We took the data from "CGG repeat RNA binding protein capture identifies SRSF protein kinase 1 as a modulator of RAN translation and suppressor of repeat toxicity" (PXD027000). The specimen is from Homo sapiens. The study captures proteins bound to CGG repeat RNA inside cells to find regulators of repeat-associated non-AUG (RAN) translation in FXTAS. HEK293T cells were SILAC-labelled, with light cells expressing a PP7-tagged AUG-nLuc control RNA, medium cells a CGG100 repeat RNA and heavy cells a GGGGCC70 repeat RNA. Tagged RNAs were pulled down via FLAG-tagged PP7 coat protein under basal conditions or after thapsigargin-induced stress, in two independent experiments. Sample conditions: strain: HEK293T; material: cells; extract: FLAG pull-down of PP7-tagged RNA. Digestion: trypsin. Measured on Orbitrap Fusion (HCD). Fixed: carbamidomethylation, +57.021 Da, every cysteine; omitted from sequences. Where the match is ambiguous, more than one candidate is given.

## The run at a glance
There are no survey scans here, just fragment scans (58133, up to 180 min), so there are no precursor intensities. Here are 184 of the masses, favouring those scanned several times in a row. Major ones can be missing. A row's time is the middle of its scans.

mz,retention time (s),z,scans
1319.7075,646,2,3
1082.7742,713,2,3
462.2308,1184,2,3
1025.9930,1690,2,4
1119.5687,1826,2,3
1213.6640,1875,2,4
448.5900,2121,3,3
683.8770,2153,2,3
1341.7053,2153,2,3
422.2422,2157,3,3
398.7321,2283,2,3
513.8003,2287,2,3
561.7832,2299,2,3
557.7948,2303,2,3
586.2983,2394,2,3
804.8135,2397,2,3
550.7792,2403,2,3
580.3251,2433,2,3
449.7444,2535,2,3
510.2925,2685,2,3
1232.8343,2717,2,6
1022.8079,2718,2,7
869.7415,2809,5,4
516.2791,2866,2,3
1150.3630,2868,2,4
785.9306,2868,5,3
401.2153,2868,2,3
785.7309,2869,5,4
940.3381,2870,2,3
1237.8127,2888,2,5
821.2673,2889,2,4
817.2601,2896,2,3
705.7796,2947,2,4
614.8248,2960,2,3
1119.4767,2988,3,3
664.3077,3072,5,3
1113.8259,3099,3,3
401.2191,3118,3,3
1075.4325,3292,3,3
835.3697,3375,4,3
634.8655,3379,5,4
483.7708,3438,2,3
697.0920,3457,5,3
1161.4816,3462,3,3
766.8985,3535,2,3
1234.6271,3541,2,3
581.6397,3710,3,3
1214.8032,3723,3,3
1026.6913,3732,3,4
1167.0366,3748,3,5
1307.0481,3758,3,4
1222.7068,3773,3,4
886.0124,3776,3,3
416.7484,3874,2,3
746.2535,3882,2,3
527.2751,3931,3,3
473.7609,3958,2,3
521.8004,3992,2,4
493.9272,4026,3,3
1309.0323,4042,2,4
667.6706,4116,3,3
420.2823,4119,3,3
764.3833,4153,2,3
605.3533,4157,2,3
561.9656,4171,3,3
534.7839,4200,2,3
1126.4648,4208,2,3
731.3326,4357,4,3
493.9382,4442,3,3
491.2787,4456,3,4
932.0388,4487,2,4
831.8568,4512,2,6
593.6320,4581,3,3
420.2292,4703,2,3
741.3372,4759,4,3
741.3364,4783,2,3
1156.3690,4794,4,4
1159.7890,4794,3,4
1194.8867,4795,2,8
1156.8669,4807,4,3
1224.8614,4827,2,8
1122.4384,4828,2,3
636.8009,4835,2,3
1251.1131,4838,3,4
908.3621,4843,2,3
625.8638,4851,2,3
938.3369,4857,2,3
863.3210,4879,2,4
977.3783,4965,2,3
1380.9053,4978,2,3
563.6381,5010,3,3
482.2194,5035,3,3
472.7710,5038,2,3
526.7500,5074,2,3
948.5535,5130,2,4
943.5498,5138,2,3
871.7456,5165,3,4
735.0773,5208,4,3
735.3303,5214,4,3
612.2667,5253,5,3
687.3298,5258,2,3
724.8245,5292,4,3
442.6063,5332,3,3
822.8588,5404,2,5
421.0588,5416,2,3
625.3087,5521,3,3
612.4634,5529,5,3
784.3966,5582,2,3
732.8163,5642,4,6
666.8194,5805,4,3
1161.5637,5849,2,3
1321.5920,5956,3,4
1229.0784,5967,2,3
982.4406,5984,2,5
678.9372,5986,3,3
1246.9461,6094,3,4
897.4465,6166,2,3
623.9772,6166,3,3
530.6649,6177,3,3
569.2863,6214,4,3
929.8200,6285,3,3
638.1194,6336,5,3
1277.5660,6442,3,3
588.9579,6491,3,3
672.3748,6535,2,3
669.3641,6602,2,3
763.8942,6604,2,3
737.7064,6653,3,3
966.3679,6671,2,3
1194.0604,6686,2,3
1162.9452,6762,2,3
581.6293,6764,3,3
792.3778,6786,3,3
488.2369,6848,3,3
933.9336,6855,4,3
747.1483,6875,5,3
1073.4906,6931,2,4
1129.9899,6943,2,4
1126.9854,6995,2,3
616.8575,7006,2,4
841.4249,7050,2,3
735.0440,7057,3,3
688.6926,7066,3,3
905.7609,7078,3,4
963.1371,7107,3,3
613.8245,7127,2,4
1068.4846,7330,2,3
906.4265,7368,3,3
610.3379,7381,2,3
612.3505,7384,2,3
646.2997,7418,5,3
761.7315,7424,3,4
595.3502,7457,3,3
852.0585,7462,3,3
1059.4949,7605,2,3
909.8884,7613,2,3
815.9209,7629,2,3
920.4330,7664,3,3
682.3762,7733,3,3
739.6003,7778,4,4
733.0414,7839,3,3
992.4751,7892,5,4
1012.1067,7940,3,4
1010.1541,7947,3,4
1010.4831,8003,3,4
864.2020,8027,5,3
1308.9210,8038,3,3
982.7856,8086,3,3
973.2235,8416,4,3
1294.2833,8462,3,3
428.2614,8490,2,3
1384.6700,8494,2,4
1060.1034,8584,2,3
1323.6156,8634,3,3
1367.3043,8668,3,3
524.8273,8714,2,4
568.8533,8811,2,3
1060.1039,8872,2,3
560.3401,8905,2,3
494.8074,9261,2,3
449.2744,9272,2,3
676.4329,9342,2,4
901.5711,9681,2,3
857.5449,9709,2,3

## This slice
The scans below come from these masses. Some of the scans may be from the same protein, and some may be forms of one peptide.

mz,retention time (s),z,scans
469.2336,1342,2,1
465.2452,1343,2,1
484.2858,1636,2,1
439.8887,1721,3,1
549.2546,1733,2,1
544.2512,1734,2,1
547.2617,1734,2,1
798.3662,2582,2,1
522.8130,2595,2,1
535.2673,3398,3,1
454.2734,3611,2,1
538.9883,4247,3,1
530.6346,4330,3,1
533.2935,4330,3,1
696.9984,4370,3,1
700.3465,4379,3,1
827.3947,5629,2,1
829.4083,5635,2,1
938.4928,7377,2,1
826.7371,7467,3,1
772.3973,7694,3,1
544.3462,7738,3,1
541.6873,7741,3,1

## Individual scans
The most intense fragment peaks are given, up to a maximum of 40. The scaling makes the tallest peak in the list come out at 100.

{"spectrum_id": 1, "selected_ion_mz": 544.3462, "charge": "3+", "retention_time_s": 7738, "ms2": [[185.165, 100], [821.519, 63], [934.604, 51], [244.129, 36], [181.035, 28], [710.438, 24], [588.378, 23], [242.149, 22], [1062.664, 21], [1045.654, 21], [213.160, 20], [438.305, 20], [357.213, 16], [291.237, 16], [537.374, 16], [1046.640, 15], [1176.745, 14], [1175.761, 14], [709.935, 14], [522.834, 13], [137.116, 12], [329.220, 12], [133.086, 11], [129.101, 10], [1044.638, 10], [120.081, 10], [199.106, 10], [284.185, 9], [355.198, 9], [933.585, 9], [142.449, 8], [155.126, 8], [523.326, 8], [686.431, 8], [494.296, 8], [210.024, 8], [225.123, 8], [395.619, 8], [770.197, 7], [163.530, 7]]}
Labelled peaks: y1+ (155.126), y2+ (291.237), y3+ (438.305), y4+ (537.374), y7+ (821.519), y8+ (934.604), y9+ (1062.664), y10++ (588.378), y13++ (709.935), b2+ (213.160), b4+ (357.213), y1-H2O+ (137.116), y9-NH3++ (523.326), a2+ (185.165), a4+ (329.220), internal-LQ (242.149), internal-SGV (244.129), internal-FK(+8.01) (284.185), F immonium (120.081)
Peptide: VISGVLQLGNIVFK(+8.01)K(+8.01)
Conf.: almost certain, 99%
Source protein: Myosin-9 (MYH9, P35579)

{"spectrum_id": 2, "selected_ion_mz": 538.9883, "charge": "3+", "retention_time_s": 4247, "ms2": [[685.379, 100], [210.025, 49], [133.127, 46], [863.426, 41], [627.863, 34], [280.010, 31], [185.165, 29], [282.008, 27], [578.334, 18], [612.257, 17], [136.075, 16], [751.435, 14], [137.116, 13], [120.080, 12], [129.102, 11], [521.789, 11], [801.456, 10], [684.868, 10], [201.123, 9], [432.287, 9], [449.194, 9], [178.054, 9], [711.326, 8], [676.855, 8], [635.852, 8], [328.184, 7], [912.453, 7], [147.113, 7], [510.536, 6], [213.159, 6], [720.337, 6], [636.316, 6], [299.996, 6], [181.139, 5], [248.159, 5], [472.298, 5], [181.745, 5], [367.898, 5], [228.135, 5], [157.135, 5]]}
Labelled peaks: y1+ (181.139), y3+ (472.298), y8++ (521.789), y9++ (578.334), y10++ (627.863), y11++ (685.379), y12++ (751.435), y7-NH3+ (912.453), y11-NH3++ (676.855), internal-DVL (328.184)
Peptide: LK(+4.03)DVLLQVDDER(+6.02)R(+6.02)
Conf.: almost certain, 99%
Source protein: Myosin-9 (MYH9, P35579)

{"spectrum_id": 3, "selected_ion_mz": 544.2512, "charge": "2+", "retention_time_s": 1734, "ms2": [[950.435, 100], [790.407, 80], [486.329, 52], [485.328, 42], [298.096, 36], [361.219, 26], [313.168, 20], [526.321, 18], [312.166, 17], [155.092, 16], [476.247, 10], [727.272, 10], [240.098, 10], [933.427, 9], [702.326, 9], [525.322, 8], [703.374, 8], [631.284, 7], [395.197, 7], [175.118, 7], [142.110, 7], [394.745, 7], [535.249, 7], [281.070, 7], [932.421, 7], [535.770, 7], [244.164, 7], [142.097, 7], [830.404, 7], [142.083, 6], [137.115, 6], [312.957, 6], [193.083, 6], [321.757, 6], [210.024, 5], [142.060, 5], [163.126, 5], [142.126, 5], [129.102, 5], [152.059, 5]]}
Labelled peaks: y1+ (175.118), y3+ (361.219), y4+ (476.247), y6+ (703.374), y7+ (790.407), y8+ (950.435), b2+ (298.096), b6+ (727.272), y8-H2O+ (932.421), prec-H2O++ (535.249)
Peptide: HCSQVDSVR
Conf.: almost certain, 99%
Source protein: Src substrate cortactin (CTTN, Q14247)

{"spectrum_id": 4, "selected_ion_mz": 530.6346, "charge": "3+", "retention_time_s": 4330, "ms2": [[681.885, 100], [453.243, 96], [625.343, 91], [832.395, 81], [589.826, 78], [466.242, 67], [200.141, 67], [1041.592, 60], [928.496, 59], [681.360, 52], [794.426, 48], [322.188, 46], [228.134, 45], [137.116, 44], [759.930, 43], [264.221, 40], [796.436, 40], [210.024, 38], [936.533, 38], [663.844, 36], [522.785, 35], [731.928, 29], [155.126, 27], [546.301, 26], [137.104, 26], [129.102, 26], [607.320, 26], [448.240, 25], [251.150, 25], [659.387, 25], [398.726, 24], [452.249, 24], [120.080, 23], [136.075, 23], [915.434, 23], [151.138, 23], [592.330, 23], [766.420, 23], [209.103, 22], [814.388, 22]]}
Labelled peaks: y1+ (151.138), y2+ (264.221), y7+ (928.496), y8+ (1041.592), y9++ (589.826), y10++ (625.343), y11++ (681.885), y13++ (759.930), b3+ (228.134), b12++ (663.844), a3+ (200.141), internal-LAH (322.188)
Peptide: AGVLAHLEEER(+6.02)DLK(+4.03)
Conf.: almost certain, 99%
Source protein: Myosin-9 (MYH9, P35579) (or a close relative)

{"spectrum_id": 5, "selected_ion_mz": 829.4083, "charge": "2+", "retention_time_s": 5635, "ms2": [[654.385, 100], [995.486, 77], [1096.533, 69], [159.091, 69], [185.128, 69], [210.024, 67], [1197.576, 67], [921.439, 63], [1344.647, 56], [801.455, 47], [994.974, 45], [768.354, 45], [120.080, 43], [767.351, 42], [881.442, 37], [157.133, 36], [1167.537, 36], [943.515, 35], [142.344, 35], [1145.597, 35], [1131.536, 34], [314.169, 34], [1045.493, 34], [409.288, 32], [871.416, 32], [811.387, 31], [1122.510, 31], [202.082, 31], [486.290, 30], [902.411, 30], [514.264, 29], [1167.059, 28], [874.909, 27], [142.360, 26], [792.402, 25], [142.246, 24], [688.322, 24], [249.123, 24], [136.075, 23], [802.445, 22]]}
Labelled peaks: y6+ (768.354), y7+ (881.442), y8+ (995.486), y9+ (1096.533), y10+ (1197.576), y11+ (1344.647), b2+ (185.128), b3+ (314.169), a2+ (157.133), F immonium (120.080)
Peptide: IAEFTTNLTEEEEK(+4.03)
Conf.: almost certain, 99%
Source protein: Myosin-9 (MYH9, P35579)

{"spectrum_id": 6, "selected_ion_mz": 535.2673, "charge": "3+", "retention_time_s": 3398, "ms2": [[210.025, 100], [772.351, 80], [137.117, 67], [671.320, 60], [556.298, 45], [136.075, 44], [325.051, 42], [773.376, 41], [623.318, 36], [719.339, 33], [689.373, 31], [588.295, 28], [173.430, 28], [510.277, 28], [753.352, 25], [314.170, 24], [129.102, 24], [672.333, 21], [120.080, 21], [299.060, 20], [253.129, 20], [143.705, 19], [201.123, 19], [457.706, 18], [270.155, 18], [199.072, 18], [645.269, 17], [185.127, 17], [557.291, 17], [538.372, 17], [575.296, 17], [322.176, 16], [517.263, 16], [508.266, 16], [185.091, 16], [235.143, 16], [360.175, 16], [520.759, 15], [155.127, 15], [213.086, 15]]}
Labelled peaks: y1+ (185.127), y2+ (314.170), y4+ (556.298), y5+ (671.320), b4+ (517.263), b5+ (588.295), b6+ (719.339), b6++ (360.175)
Peptide: NK(+8.01)HEAMITDLEER(+10.01)
Conf.: almost certain, 99%
Source protein: Myosin-9 (MYH9, P35579)

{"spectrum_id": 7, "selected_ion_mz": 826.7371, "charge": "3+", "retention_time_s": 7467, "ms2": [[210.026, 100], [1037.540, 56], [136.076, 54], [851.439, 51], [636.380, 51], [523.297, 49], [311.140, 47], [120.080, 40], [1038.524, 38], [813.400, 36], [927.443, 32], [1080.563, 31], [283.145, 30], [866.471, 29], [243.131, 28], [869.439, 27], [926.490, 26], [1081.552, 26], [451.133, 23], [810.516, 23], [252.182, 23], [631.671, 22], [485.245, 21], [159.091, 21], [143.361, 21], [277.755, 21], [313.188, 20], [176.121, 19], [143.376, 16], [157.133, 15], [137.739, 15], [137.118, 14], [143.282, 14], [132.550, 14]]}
Labelled peaks: y4+ (523.297), y5+ (636.380), y7+ (866.471), y9+ (1037.540), b3+ (313.188), b7+ (813.400), b8+ (926.490), a2+ (157.133)
Peptide: IAQLEEELEEEQGNTELINDR(+6.02)
Conf.: highly likely, 90%
Source protein: Myosin-9 (MYH9, P35579)

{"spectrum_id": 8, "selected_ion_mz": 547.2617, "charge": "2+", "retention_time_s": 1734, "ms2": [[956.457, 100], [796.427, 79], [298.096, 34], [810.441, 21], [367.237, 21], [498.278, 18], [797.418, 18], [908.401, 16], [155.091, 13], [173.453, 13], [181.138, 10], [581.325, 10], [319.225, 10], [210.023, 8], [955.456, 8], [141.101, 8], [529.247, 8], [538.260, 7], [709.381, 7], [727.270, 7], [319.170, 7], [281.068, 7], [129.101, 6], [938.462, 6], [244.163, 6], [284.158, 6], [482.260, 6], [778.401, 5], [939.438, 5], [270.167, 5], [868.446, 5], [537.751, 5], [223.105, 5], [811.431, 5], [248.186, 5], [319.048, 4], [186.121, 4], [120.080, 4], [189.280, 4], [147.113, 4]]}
Against scan 3, the neutral mass is about 6.02 Da heavier. The peaks in common include that scan's b2+ and b6+. Moved by the same mass: that scan's y1+ to 181.138, y3+ to 367.237, y4+ to 482.260, y6+ to 709.381, y7+ to 796.427.
Labelled peaks: y1+ (181.138), y3+ (367.237), y4+ (482.260), y5+ (581.325), y6+ (709.381), y7+ (796.427), y8+ (956.457), b2+ (298.096), b6+ (727.270), y7-H2O+ (778.401), y8-H2O+ (938.462), y8-NH3+ (939.438), prec-H2O++ (538.260)
Peptide: HCSQVDSVR(+6.02)
Conf.: almost certain, 99%
Source protein: Src substrate cortactin (CTTN, Q14247)

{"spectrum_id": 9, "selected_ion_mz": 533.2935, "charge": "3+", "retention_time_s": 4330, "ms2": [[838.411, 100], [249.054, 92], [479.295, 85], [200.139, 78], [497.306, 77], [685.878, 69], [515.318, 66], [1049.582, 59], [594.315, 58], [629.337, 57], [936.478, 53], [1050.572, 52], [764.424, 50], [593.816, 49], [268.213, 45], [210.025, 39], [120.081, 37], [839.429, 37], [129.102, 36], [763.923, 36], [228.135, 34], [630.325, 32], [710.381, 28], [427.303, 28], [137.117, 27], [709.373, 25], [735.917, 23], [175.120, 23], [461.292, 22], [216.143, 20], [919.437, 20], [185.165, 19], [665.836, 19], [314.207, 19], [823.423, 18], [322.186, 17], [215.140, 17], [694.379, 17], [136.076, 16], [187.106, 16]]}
Compared with scan 4, the neutral mass is about 7.98 Da heavier. Shared peaks include that scan's b3+. Moved by the same mass, divided by the ion's charge: that scan's y7+ to 936.478, y9++ to 593.816, y10++ to 629.337, y11++ to 685.878, y13++ to 763.923.
Labelled peaks: y2+ (268.213), y7+ (936.478), y9++ (593.816), y10++ (629.337), y11++ (685.878), y13++ (763.923), b3+ (228.135), b12++ (665.836), y1-H2O+ (137.117), a3+ (200.139), y9++ M+1 (594.315), y13++ M+1 (764.424)
Peptide: AGVLAHLEEER(+10.01)DLK(+8.01)
Conf.: highly likely, 90%
Source protein: Myosin-9 (MYH9, P35579) (or a close relative)

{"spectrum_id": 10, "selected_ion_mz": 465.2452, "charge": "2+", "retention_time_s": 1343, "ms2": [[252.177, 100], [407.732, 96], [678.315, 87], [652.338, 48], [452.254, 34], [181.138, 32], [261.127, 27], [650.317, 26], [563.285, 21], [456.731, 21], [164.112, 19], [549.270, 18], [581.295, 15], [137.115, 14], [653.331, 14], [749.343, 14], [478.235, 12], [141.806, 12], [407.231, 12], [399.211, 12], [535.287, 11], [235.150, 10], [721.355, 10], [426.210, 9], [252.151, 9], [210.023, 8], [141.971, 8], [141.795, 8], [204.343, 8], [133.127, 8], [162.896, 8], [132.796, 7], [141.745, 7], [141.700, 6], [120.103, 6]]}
Labelled peaks: y1+ (181.138), y2+ (252.177), y4+ (452.254), y5+ (581.295), y6+ (652.338), y7++ (407.732), b4+ (478.235), b5+ (549.270), b6+ (678.315), b7+ (749.343), y1-NH3+ (164.112), y2-NH3+ (235.150), y5-H2O+ (563.285), y7-NH3++ (399.211), b2-NH3+ (261.127), a6+ (650.317), a7+ (721.355), prec-NH3++ (456.731)
Peptide: DR(+6.02)AEAEAR(+6.02)
Conf.: almost certain, 99%
Source protein: Myosin-9 (MYH9, P35579) (or a close relative)

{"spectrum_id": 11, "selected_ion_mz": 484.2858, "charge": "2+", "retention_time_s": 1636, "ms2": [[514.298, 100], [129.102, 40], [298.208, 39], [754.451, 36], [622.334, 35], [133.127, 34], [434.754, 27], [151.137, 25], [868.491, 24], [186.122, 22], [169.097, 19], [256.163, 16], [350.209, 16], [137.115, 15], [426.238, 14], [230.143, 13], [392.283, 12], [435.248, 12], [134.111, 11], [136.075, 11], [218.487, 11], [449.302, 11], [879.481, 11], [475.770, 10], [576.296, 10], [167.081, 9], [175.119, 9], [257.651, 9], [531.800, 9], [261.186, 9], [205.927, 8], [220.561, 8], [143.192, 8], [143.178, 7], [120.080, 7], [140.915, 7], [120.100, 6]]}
Labelled peaks: y1+ (151.137), y3+ (392.283), y5+ (622.334), y6+ (754.451), y7+ (868.491), y7++ (434.754), b5+ (576.296), y1-H2O+ (133.127), y1-NH3+ (134.111), y2-H2O+ (261.186), y7-NH3++ (426.238), a2+ (186.122), prec-NH3++ (475.770)
Peptide: VNK(+4.03)DDIQK(+4.03)
Conf.: almost certain, 99%
Source protein: Myosin-9 (MYH9, P35579) (or a close relative)

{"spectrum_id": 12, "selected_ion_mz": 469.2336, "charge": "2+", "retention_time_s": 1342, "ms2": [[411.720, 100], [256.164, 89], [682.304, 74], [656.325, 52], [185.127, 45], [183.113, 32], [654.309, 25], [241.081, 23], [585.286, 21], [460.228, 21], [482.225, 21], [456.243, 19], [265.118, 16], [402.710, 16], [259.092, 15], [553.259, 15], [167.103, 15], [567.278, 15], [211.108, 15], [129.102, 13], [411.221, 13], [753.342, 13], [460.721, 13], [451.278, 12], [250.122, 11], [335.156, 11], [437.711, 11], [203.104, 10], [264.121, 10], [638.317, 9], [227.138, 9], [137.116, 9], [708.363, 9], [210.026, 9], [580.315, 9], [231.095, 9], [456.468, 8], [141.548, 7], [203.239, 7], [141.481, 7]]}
Labelled peaks: y1+ (185.127), y2+ (256.164), y4+ (456.243), y5+ (585.286), y6+ (656.325), y7++ (411.720), b4+ (482.225), b5+ (553.259), b6+ (682.304), b7+ (753.342), y5-H2O+ (567.278), y6-H2O+ (638.317), y7-H2O++ (402.710), b2-NH3+ (265.118), a6+ (654.309), prec-H2O++ (460.228), prec-NH3++ (460.721)
Peptide: DR(+10.01)AEAEAR(+10.01)
Conf.: almost certain, 99%
Source protein: Myosin-9 (MYH9, P35579) (or a close relative)

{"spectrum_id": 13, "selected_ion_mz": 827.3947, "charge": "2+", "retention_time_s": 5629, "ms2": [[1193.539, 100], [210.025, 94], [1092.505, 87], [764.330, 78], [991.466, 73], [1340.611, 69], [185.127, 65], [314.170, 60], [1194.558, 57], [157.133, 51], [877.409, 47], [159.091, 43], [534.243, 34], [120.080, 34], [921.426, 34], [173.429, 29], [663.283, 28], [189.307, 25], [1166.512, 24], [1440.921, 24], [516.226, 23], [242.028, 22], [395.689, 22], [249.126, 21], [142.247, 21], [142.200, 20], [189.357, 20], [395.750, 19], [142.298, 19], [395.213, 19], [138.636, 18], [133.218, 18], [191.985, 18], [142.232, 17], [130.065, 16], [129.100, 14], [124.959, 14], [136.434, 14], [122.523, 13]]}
Relative to scan 5, this peptide measures about 4.03 Da lighter. The peaks in common include scan 5's b2+ and b3+. Shifted by that mass: scan 5's y6+ to 764.330, y7+ to 877.409, y8+ to 991.466, y9+ to 1092.505, y10+ to 1193.539.
Labelled peaks: y4+ (534.243), y5+ (663.283), y6+ (764.330), y7+ (877.409), y8+ (991.466), y9+ (1092.505), y10+ (1193.539), y11+ (1340.611), b2+ (185.127), b3+ (314.170), y1-H2O+ (129.100), y4-H2O+ (516.226), a2+ (157.133), F immonium (120.080)
Peptide: IAEFTTNLTEEEEK
Conf.: almost certain, 99%
Source protein: Myosin-9 (MYH9, P35579)

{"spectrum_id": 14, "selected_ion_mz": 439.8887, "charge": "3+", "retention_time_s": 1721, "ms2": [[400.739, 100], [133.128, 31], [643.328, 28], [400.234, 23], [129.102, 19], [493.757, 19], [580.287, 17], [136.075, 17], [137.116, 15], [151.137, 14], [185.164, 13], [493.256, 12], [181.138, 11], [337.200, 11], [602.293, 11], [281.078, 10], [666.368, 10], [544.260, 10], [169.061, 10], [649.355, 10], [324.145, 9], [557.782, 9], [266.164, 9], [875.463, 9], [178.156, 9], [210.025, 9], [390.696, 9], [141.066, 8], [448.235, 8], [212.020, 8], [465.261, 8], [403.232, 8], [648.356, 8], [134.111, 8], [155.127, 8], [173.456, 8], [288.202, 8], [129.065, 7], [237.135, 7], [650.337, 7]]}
Labelled peaks: y1+ (151.137), y2+ (266.164), y3+ (337.200), y4+ (465.261), y5+ (580.287), y7+ (875.463), y1-H2O+ (133.128), y1-NH3+ (134.111), y4-NH3+ (448.235), y8-H2O++ (493.256), y8-NH3++ (493.757), y9-H2O++ (557.782), b2-NH3+ (169.061), Y immonium (136.075)
Peptide: NAEQYK(+4.03)DQADK(+4.03)
Conf.: almost certain, 99%
Source protein: Myosin-9 (MYH9, P35579)

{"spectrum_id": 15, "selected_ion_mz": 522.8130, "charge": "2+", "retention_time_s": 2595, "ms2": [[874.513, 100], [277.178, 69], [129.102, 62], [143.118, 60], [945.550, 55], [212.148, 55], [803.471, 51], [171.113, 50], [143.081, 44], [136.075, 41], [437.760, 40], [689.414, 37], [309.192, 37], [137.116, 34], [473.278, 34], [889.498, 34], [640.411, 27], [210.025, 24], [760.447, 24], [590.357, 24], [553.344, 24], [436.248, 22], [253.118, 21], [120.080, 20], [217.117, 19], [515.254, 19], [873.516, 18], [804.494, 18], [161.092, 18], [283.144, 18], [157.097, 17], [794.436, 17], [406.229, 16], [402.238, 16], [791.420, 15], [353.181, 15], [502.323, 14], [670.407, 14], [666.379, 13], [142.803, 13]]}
Labelled peaks: y5+ (640.411), y6+ (803.471), y6++ (402.238), y7+ (874.513), y7++ (437.760), y8+ (945.550), y8++ (473.278), b2+ (171.113), a2+ (143.118), Y immonium (136.075)
Peptide: VAAYDK(+4.03)LEK(+4.03)
Conf.: highly likely, 95%
Source protein: Myosin-9 (MYH9, P35579)

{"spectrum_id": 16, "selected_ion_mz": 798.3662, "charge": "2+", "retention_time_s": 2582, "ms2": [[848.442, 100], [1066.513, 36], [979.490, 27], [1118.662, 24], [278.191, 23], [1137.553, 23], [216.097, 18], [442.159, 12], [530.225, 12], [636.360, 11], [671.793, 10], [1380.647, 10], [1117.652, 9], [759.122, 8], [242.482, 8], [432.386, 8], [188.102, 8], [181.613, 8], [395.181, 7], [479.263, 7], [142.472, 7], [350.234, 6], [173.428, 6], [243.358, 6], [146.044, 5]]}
Labelled peaks: y3+ (350.234), y6+ (636.360), y8+ (848.442), y9+ (979.490), y10+ (1066.513), y11+ (1137.553), y13+ (1380.647), b2+ (216.097), b5+ (530.225), b4-NH3+ (442.159), a2+ (188.102)
Peptide: NTDQASMPDNTAAQK(+4.03)
Conf.: almost certain, 99%
Source protein: Myosin-9 (MYH9, P35579) (or a close relative)

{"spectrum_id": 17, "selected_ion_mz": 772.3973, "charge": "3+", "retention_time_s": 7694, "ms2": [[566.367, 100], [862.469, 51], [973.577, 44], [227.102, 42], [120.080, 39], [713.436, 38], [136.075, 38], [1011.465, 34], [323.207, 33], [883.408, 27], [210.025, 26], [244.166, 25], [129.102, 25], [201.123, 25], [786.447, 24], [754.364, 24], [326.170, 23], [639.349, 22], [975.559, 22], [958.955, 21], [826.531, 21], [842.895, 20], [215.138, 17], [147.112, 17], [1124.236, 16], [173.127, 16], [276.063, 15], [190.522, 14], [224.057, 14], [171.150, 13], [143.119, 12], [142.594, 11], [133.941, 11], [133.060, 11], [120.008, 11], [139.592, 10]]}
Labelled peaks: y6+ (754.364), y7+ (883.408), y8+ (1011.465), b7+ (862.469), b8+ (975.559)
Peptide: IR(+6.02)ELESQISELQEDLESER(+6.02)
Conf.: highly likely, 90%
Source protein: Myosin-9 (MYH9, P35579)

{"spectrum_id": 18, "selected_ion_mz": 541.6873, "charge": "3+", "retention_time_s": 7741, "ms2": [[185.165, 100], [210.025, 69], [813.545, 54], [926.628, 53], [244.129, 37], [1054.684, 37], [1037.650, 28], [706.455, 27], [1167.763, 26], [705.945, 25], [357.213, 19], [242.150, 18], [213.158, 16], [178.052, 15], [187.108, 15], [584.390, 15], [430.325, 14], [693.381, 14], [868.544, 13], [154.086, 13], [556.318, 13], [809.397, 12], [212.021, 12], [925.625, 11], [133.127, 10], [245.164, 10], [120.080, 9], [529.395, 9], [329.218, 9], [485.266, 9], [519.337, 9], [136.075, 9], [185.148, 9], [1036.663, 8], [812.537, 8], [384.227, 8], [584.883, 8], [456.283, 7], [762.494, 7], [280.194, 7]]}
Relative to scan 1, the neutral mass is about 7.98 Da lighter. Recurring here: scan 1's b2+ and b4+. Moved by the same mass: that scan's y3+ to 430.325, y4+ to 529.395, y7+ to 813.545, y8+ to 926.628, y9+ to 1054.684.
Labelled peaks: y3+ (430.325), y4+ (529.395), y7+ (813.545), y8+ (926.628), y9+ (1054.684), y10+ (1167.763), y10++ (584.390), y13++ (705.945), y14++ (762.494), b2+ (213.158), b4+ (357.213), b5+ (456.283), y1-H2O+ (133.127), y9-NH3+ (1037.650), y9-NH3++ (519.337), a2+ (185.165), a4+ (329.218), internal-LQ (242.150), internal-SGV (244.129), internal-FK(+4.03) (280.194), internal-GNIV (384.227), F immonium (120.080)
Peptide: VISGVLQLGNIVFK(+4.03)K(+4.03)
Conf.: almost certain, 99%
Source protein: Myosin-9 (MYH9, P35579)

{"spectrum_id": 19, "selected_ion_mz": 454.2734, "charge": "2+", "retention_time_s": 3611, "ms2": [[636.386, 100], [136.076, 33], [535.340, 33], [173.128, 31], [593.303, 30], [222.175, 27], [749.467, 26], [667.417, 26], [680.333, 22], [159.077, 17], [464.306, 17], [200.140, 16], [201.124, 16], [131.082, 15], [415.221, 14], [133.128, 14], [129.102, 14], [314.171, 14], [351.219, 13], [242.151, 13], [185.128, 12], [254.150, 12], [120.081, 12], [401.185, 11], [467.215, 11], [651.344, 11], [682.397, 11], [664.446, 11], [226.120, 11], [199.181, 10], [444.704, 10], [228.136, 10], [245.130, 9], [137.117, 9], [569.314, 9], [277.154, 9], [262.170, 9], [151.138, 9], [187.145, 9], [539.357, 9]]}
Labelled peaks: y1+ (151.138), y2+ (222.175), y3+ (351.219), y4+ (464.306), y5+ (535.340), y6+ (636.386), y7+ (749.467), b2+ (159.077), y1-H2O+ (133.128), b3-H2O+ (254.150), a2+ (131.082), internal-ALE (314.171), internal-TALE (415.221)
Peptide: ASITALEAK(+4.03)
Conf.: almost certain, 99%
Source protein: Myosin-9 (MYH9, P35579)

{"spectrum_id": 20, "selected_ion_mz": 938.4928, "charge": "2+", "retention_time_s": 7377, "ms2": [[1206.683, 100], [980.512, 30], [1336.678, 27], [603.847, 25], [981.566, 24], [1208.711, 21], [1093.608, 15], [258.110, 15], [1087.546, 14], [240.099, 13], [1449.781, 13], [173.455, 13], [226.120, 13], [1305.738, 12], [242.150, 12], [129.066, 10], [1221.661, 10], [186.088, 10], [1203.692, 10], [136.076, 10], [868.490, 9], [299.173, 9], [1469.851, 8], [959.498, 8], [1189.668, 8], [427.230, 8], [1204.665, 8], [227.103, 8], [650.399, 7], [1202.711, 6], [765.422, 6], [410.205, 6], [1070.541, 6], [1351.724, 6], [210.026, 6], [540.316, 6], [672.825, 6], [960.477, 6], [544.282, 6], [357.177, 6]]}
Labelled peaks: y5+ (650.399), y6+ (765.422), y8+ (980.512), y9+ (1093.608), y10+ (1221.661), y11+ (1336.678), y12+ (1449.781), b2+ (186.088), b3+ (299.173), b4+ (427.230), b5+ (540.316), b4-NH3+ (410.205), internal-QID (357.177)
Peptide: ANLQIDQINTDLNLER(+6.02)
Conf.: almost certain, 99%
Source protein: Myosin-9 (MYH9, P35579)

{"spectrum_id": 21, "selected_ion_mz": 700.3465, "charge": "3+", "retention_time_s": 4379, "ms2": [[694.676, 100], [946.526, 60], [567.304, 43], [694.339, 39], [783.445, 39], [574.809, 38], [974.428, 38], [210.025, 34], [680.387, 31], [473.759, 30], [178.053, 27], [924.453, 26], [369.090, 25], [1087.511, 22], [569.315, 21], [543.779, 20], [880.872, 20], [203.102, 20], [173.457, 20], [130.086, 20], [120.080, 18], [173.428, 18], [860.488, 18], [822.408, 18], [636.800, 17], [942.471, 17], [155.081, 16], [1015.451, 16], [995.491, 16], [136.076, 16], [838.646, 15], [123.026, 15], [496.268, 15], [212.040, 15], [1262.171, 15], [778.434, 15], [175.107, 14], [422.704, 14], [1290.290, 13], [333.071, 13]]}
Labelled peaks: y5+ (496.268), y6+ (567.304), y7+ (680.387), y9+ (924.453), y10+ (995.491), y15++ (822.408), b7-H2O++ (422.704), b8-NH3+ (974.428), b9-NH3+ (1087.511), b11-H2O++ (636.800), prec-H2O+++ (694.339), prec-NH3+++ (694.676)
Peptide: QAQQER(+6.02)DELADEIANSSGK(+4.03)
Conf.: highly likely, 90%
Source protein: Myosin-9 (MYH9, P35579)

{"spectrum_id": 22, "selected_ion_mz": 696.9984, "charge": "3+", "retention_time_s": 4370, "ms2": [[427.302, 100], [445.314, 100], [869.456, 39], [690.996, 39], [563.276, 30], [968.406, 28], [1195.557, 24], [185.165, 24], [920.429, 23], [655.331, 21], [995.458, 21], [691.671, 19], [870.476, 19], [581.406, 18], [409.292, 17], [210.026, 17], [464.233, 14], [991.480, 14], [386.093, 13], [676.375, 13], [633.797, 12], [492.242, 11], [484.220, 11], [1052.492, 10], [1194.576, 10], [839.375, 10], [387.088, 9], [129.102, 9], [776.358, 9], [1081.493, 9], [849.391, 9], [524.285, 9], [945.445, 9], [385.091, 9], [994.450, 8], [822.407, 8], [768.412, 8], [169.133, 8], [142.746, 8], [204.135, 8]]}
Labelled peaks: y2+ (204.135), y5+ (492.242), y6+ (563.276), y7+ (676.375), y9+ (920.429), y10+ (991.480), y17++ (945.445), y1-H2O+ (129.102), b7-NH3+ (839.375), b8-NH3+ (968.406), b8-H2O++ (484.220), b9-NH3+ (1081.493), b11-H2O++ (633.797), prec-H2O+++ (690.996)
Peptide: QAQQERDELADEIANSSGK
Conf.: highly likely, 90%
Source protein: Myosin-9 (MYH9, P35579)

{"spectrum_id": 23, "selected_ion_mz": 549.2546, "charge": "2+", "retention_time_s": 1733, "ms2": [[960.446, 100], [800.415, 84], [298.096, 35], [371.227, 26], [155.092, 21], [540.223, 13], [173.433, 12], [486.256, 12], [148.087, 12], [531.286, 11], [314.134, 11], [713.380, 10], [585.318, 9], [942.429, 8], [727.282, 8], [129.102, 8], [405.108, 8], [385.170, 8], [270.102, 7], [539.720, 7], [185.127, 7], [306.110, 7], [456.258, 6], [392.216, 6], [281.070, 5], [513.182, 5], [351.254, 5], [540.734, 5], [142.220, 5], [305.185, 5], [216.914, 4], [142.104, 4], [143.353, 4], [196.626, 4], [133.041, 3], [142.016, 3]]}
Relative to scan 3, the neutral mass is about 10.01 Da heavier. Recurring here: that scan's b2+ and b6+. Shifted by that mass: scan 3's y1+ to 185.127, y3+ to 371.227, y4+ to 486.256, y6+ to 713.380, y7+ to 800.415.
Labelled peaks: y1+ (185.127), y3+ (371.227), y4+ (486.256), y5+ (585.318), y6+ (713.380), y7+ (800.415), y8+ (960.446), b2+ (298.096), b4+ (513.182), b6+ (727.282), y8-H2O+ (942.429), a2+ (270.102), prec-NH3++ (540.734)
Peptide: HCSQVDSVR(+10.01)
Conf.: almost certain, 99%
Source protein: Src substrate cortactin (CTTN, Q14247)

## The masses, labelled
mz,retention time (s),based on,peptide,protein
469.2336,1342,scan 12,DR(+10.01)AEAEAR(+10.01),MYH9 (or a close relative)
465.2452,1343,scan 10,DR(+6.02)AEAEAR(+6.02),MYH9 (or a close relative)
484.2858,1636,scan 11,VNK(+4.03)DDIQK(+4.03),MYH9 (or a close relative)
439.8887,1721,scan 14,NAEQYK(+4.03)DQADK(+4.03),MYH9
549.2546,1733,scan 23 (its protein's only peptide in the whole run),HCSQVDSVR(+10.01),CTTN (rests on one peptide)
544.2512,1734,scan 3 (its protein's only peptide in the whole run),HCSQVDSVR,CTTN (rests on one peptide)
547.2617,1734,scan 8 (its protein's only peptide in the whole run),HCSQVDSVR(+6.02),CTTN (rests on one peptide)
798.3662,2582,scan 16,NTDQASMPDNTAAQK(+4.03),MYH9 (or a close relative)
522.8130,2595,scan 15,VAAYDK(+4.03)LEK(+4.03),MYH9
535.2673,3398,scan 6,NK(+8.01)HEAMITDLEER(+10.01),MYH9
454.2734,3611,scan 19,ASITALEAK(+4.03),MYH9
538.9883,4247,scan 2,LK(+4.03)DVLLQVDDER(+6.02)R(+6.02),MYH9
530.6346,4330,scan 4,AGVLAHLEEER(+6.02)DLK(+4.03),MYH9 (or a close relative)
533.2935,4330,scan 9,AGVLAHLEEER(+10.01)DLK(+8.01),MYH9 (or a close relative)
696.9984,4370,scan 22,QAQQERDELADEIANSSGK,MYH9
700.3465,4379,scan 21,QAQQER(+6.02)DELADEIANSSGK(+4.03),MYH9
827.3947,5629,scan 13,IAEFTTNLTEEEEK,MYH9
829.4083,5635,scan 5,IAEFTTNLTEEEEK(+4.03),MYH9
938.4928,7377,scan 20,ANLQIDQINTDLNLER(+6.02),MYH9
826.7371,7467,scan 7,IAQLEEELEEEQGNTELINDR(+6.02),MYH9
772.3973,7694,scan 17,IR(+6.02)ELESQISELQEDLESER(+6.02),MYH9
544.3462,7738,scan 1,VISGVLQLGNIVFK(+8.01)K(+8.01),MYH9
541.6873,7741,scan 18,VISGVLQLGNIVFK(+4.03)K(+4.03),MYH9

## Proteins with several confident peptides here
- Scans 1, 2, 4, 5, 6, 7, 9, 10, 11, 12, 13, 14, 15, 16, 17, 18, 19, 20, 21 and 22: 15 peptides of Myosin-9 (MYH9, P35579). These scans cover residues 67-74, 342-356, 359-373, 765-778, 1001-1014, 1023-1035, 1106-1124, 1405-1413, 1465-1472, 1698-1716, 1731-1751, 1755-1770, 1807-1815 and 1844-1867 of its 1960 residues. 4 of the peptides could also come from a close relative.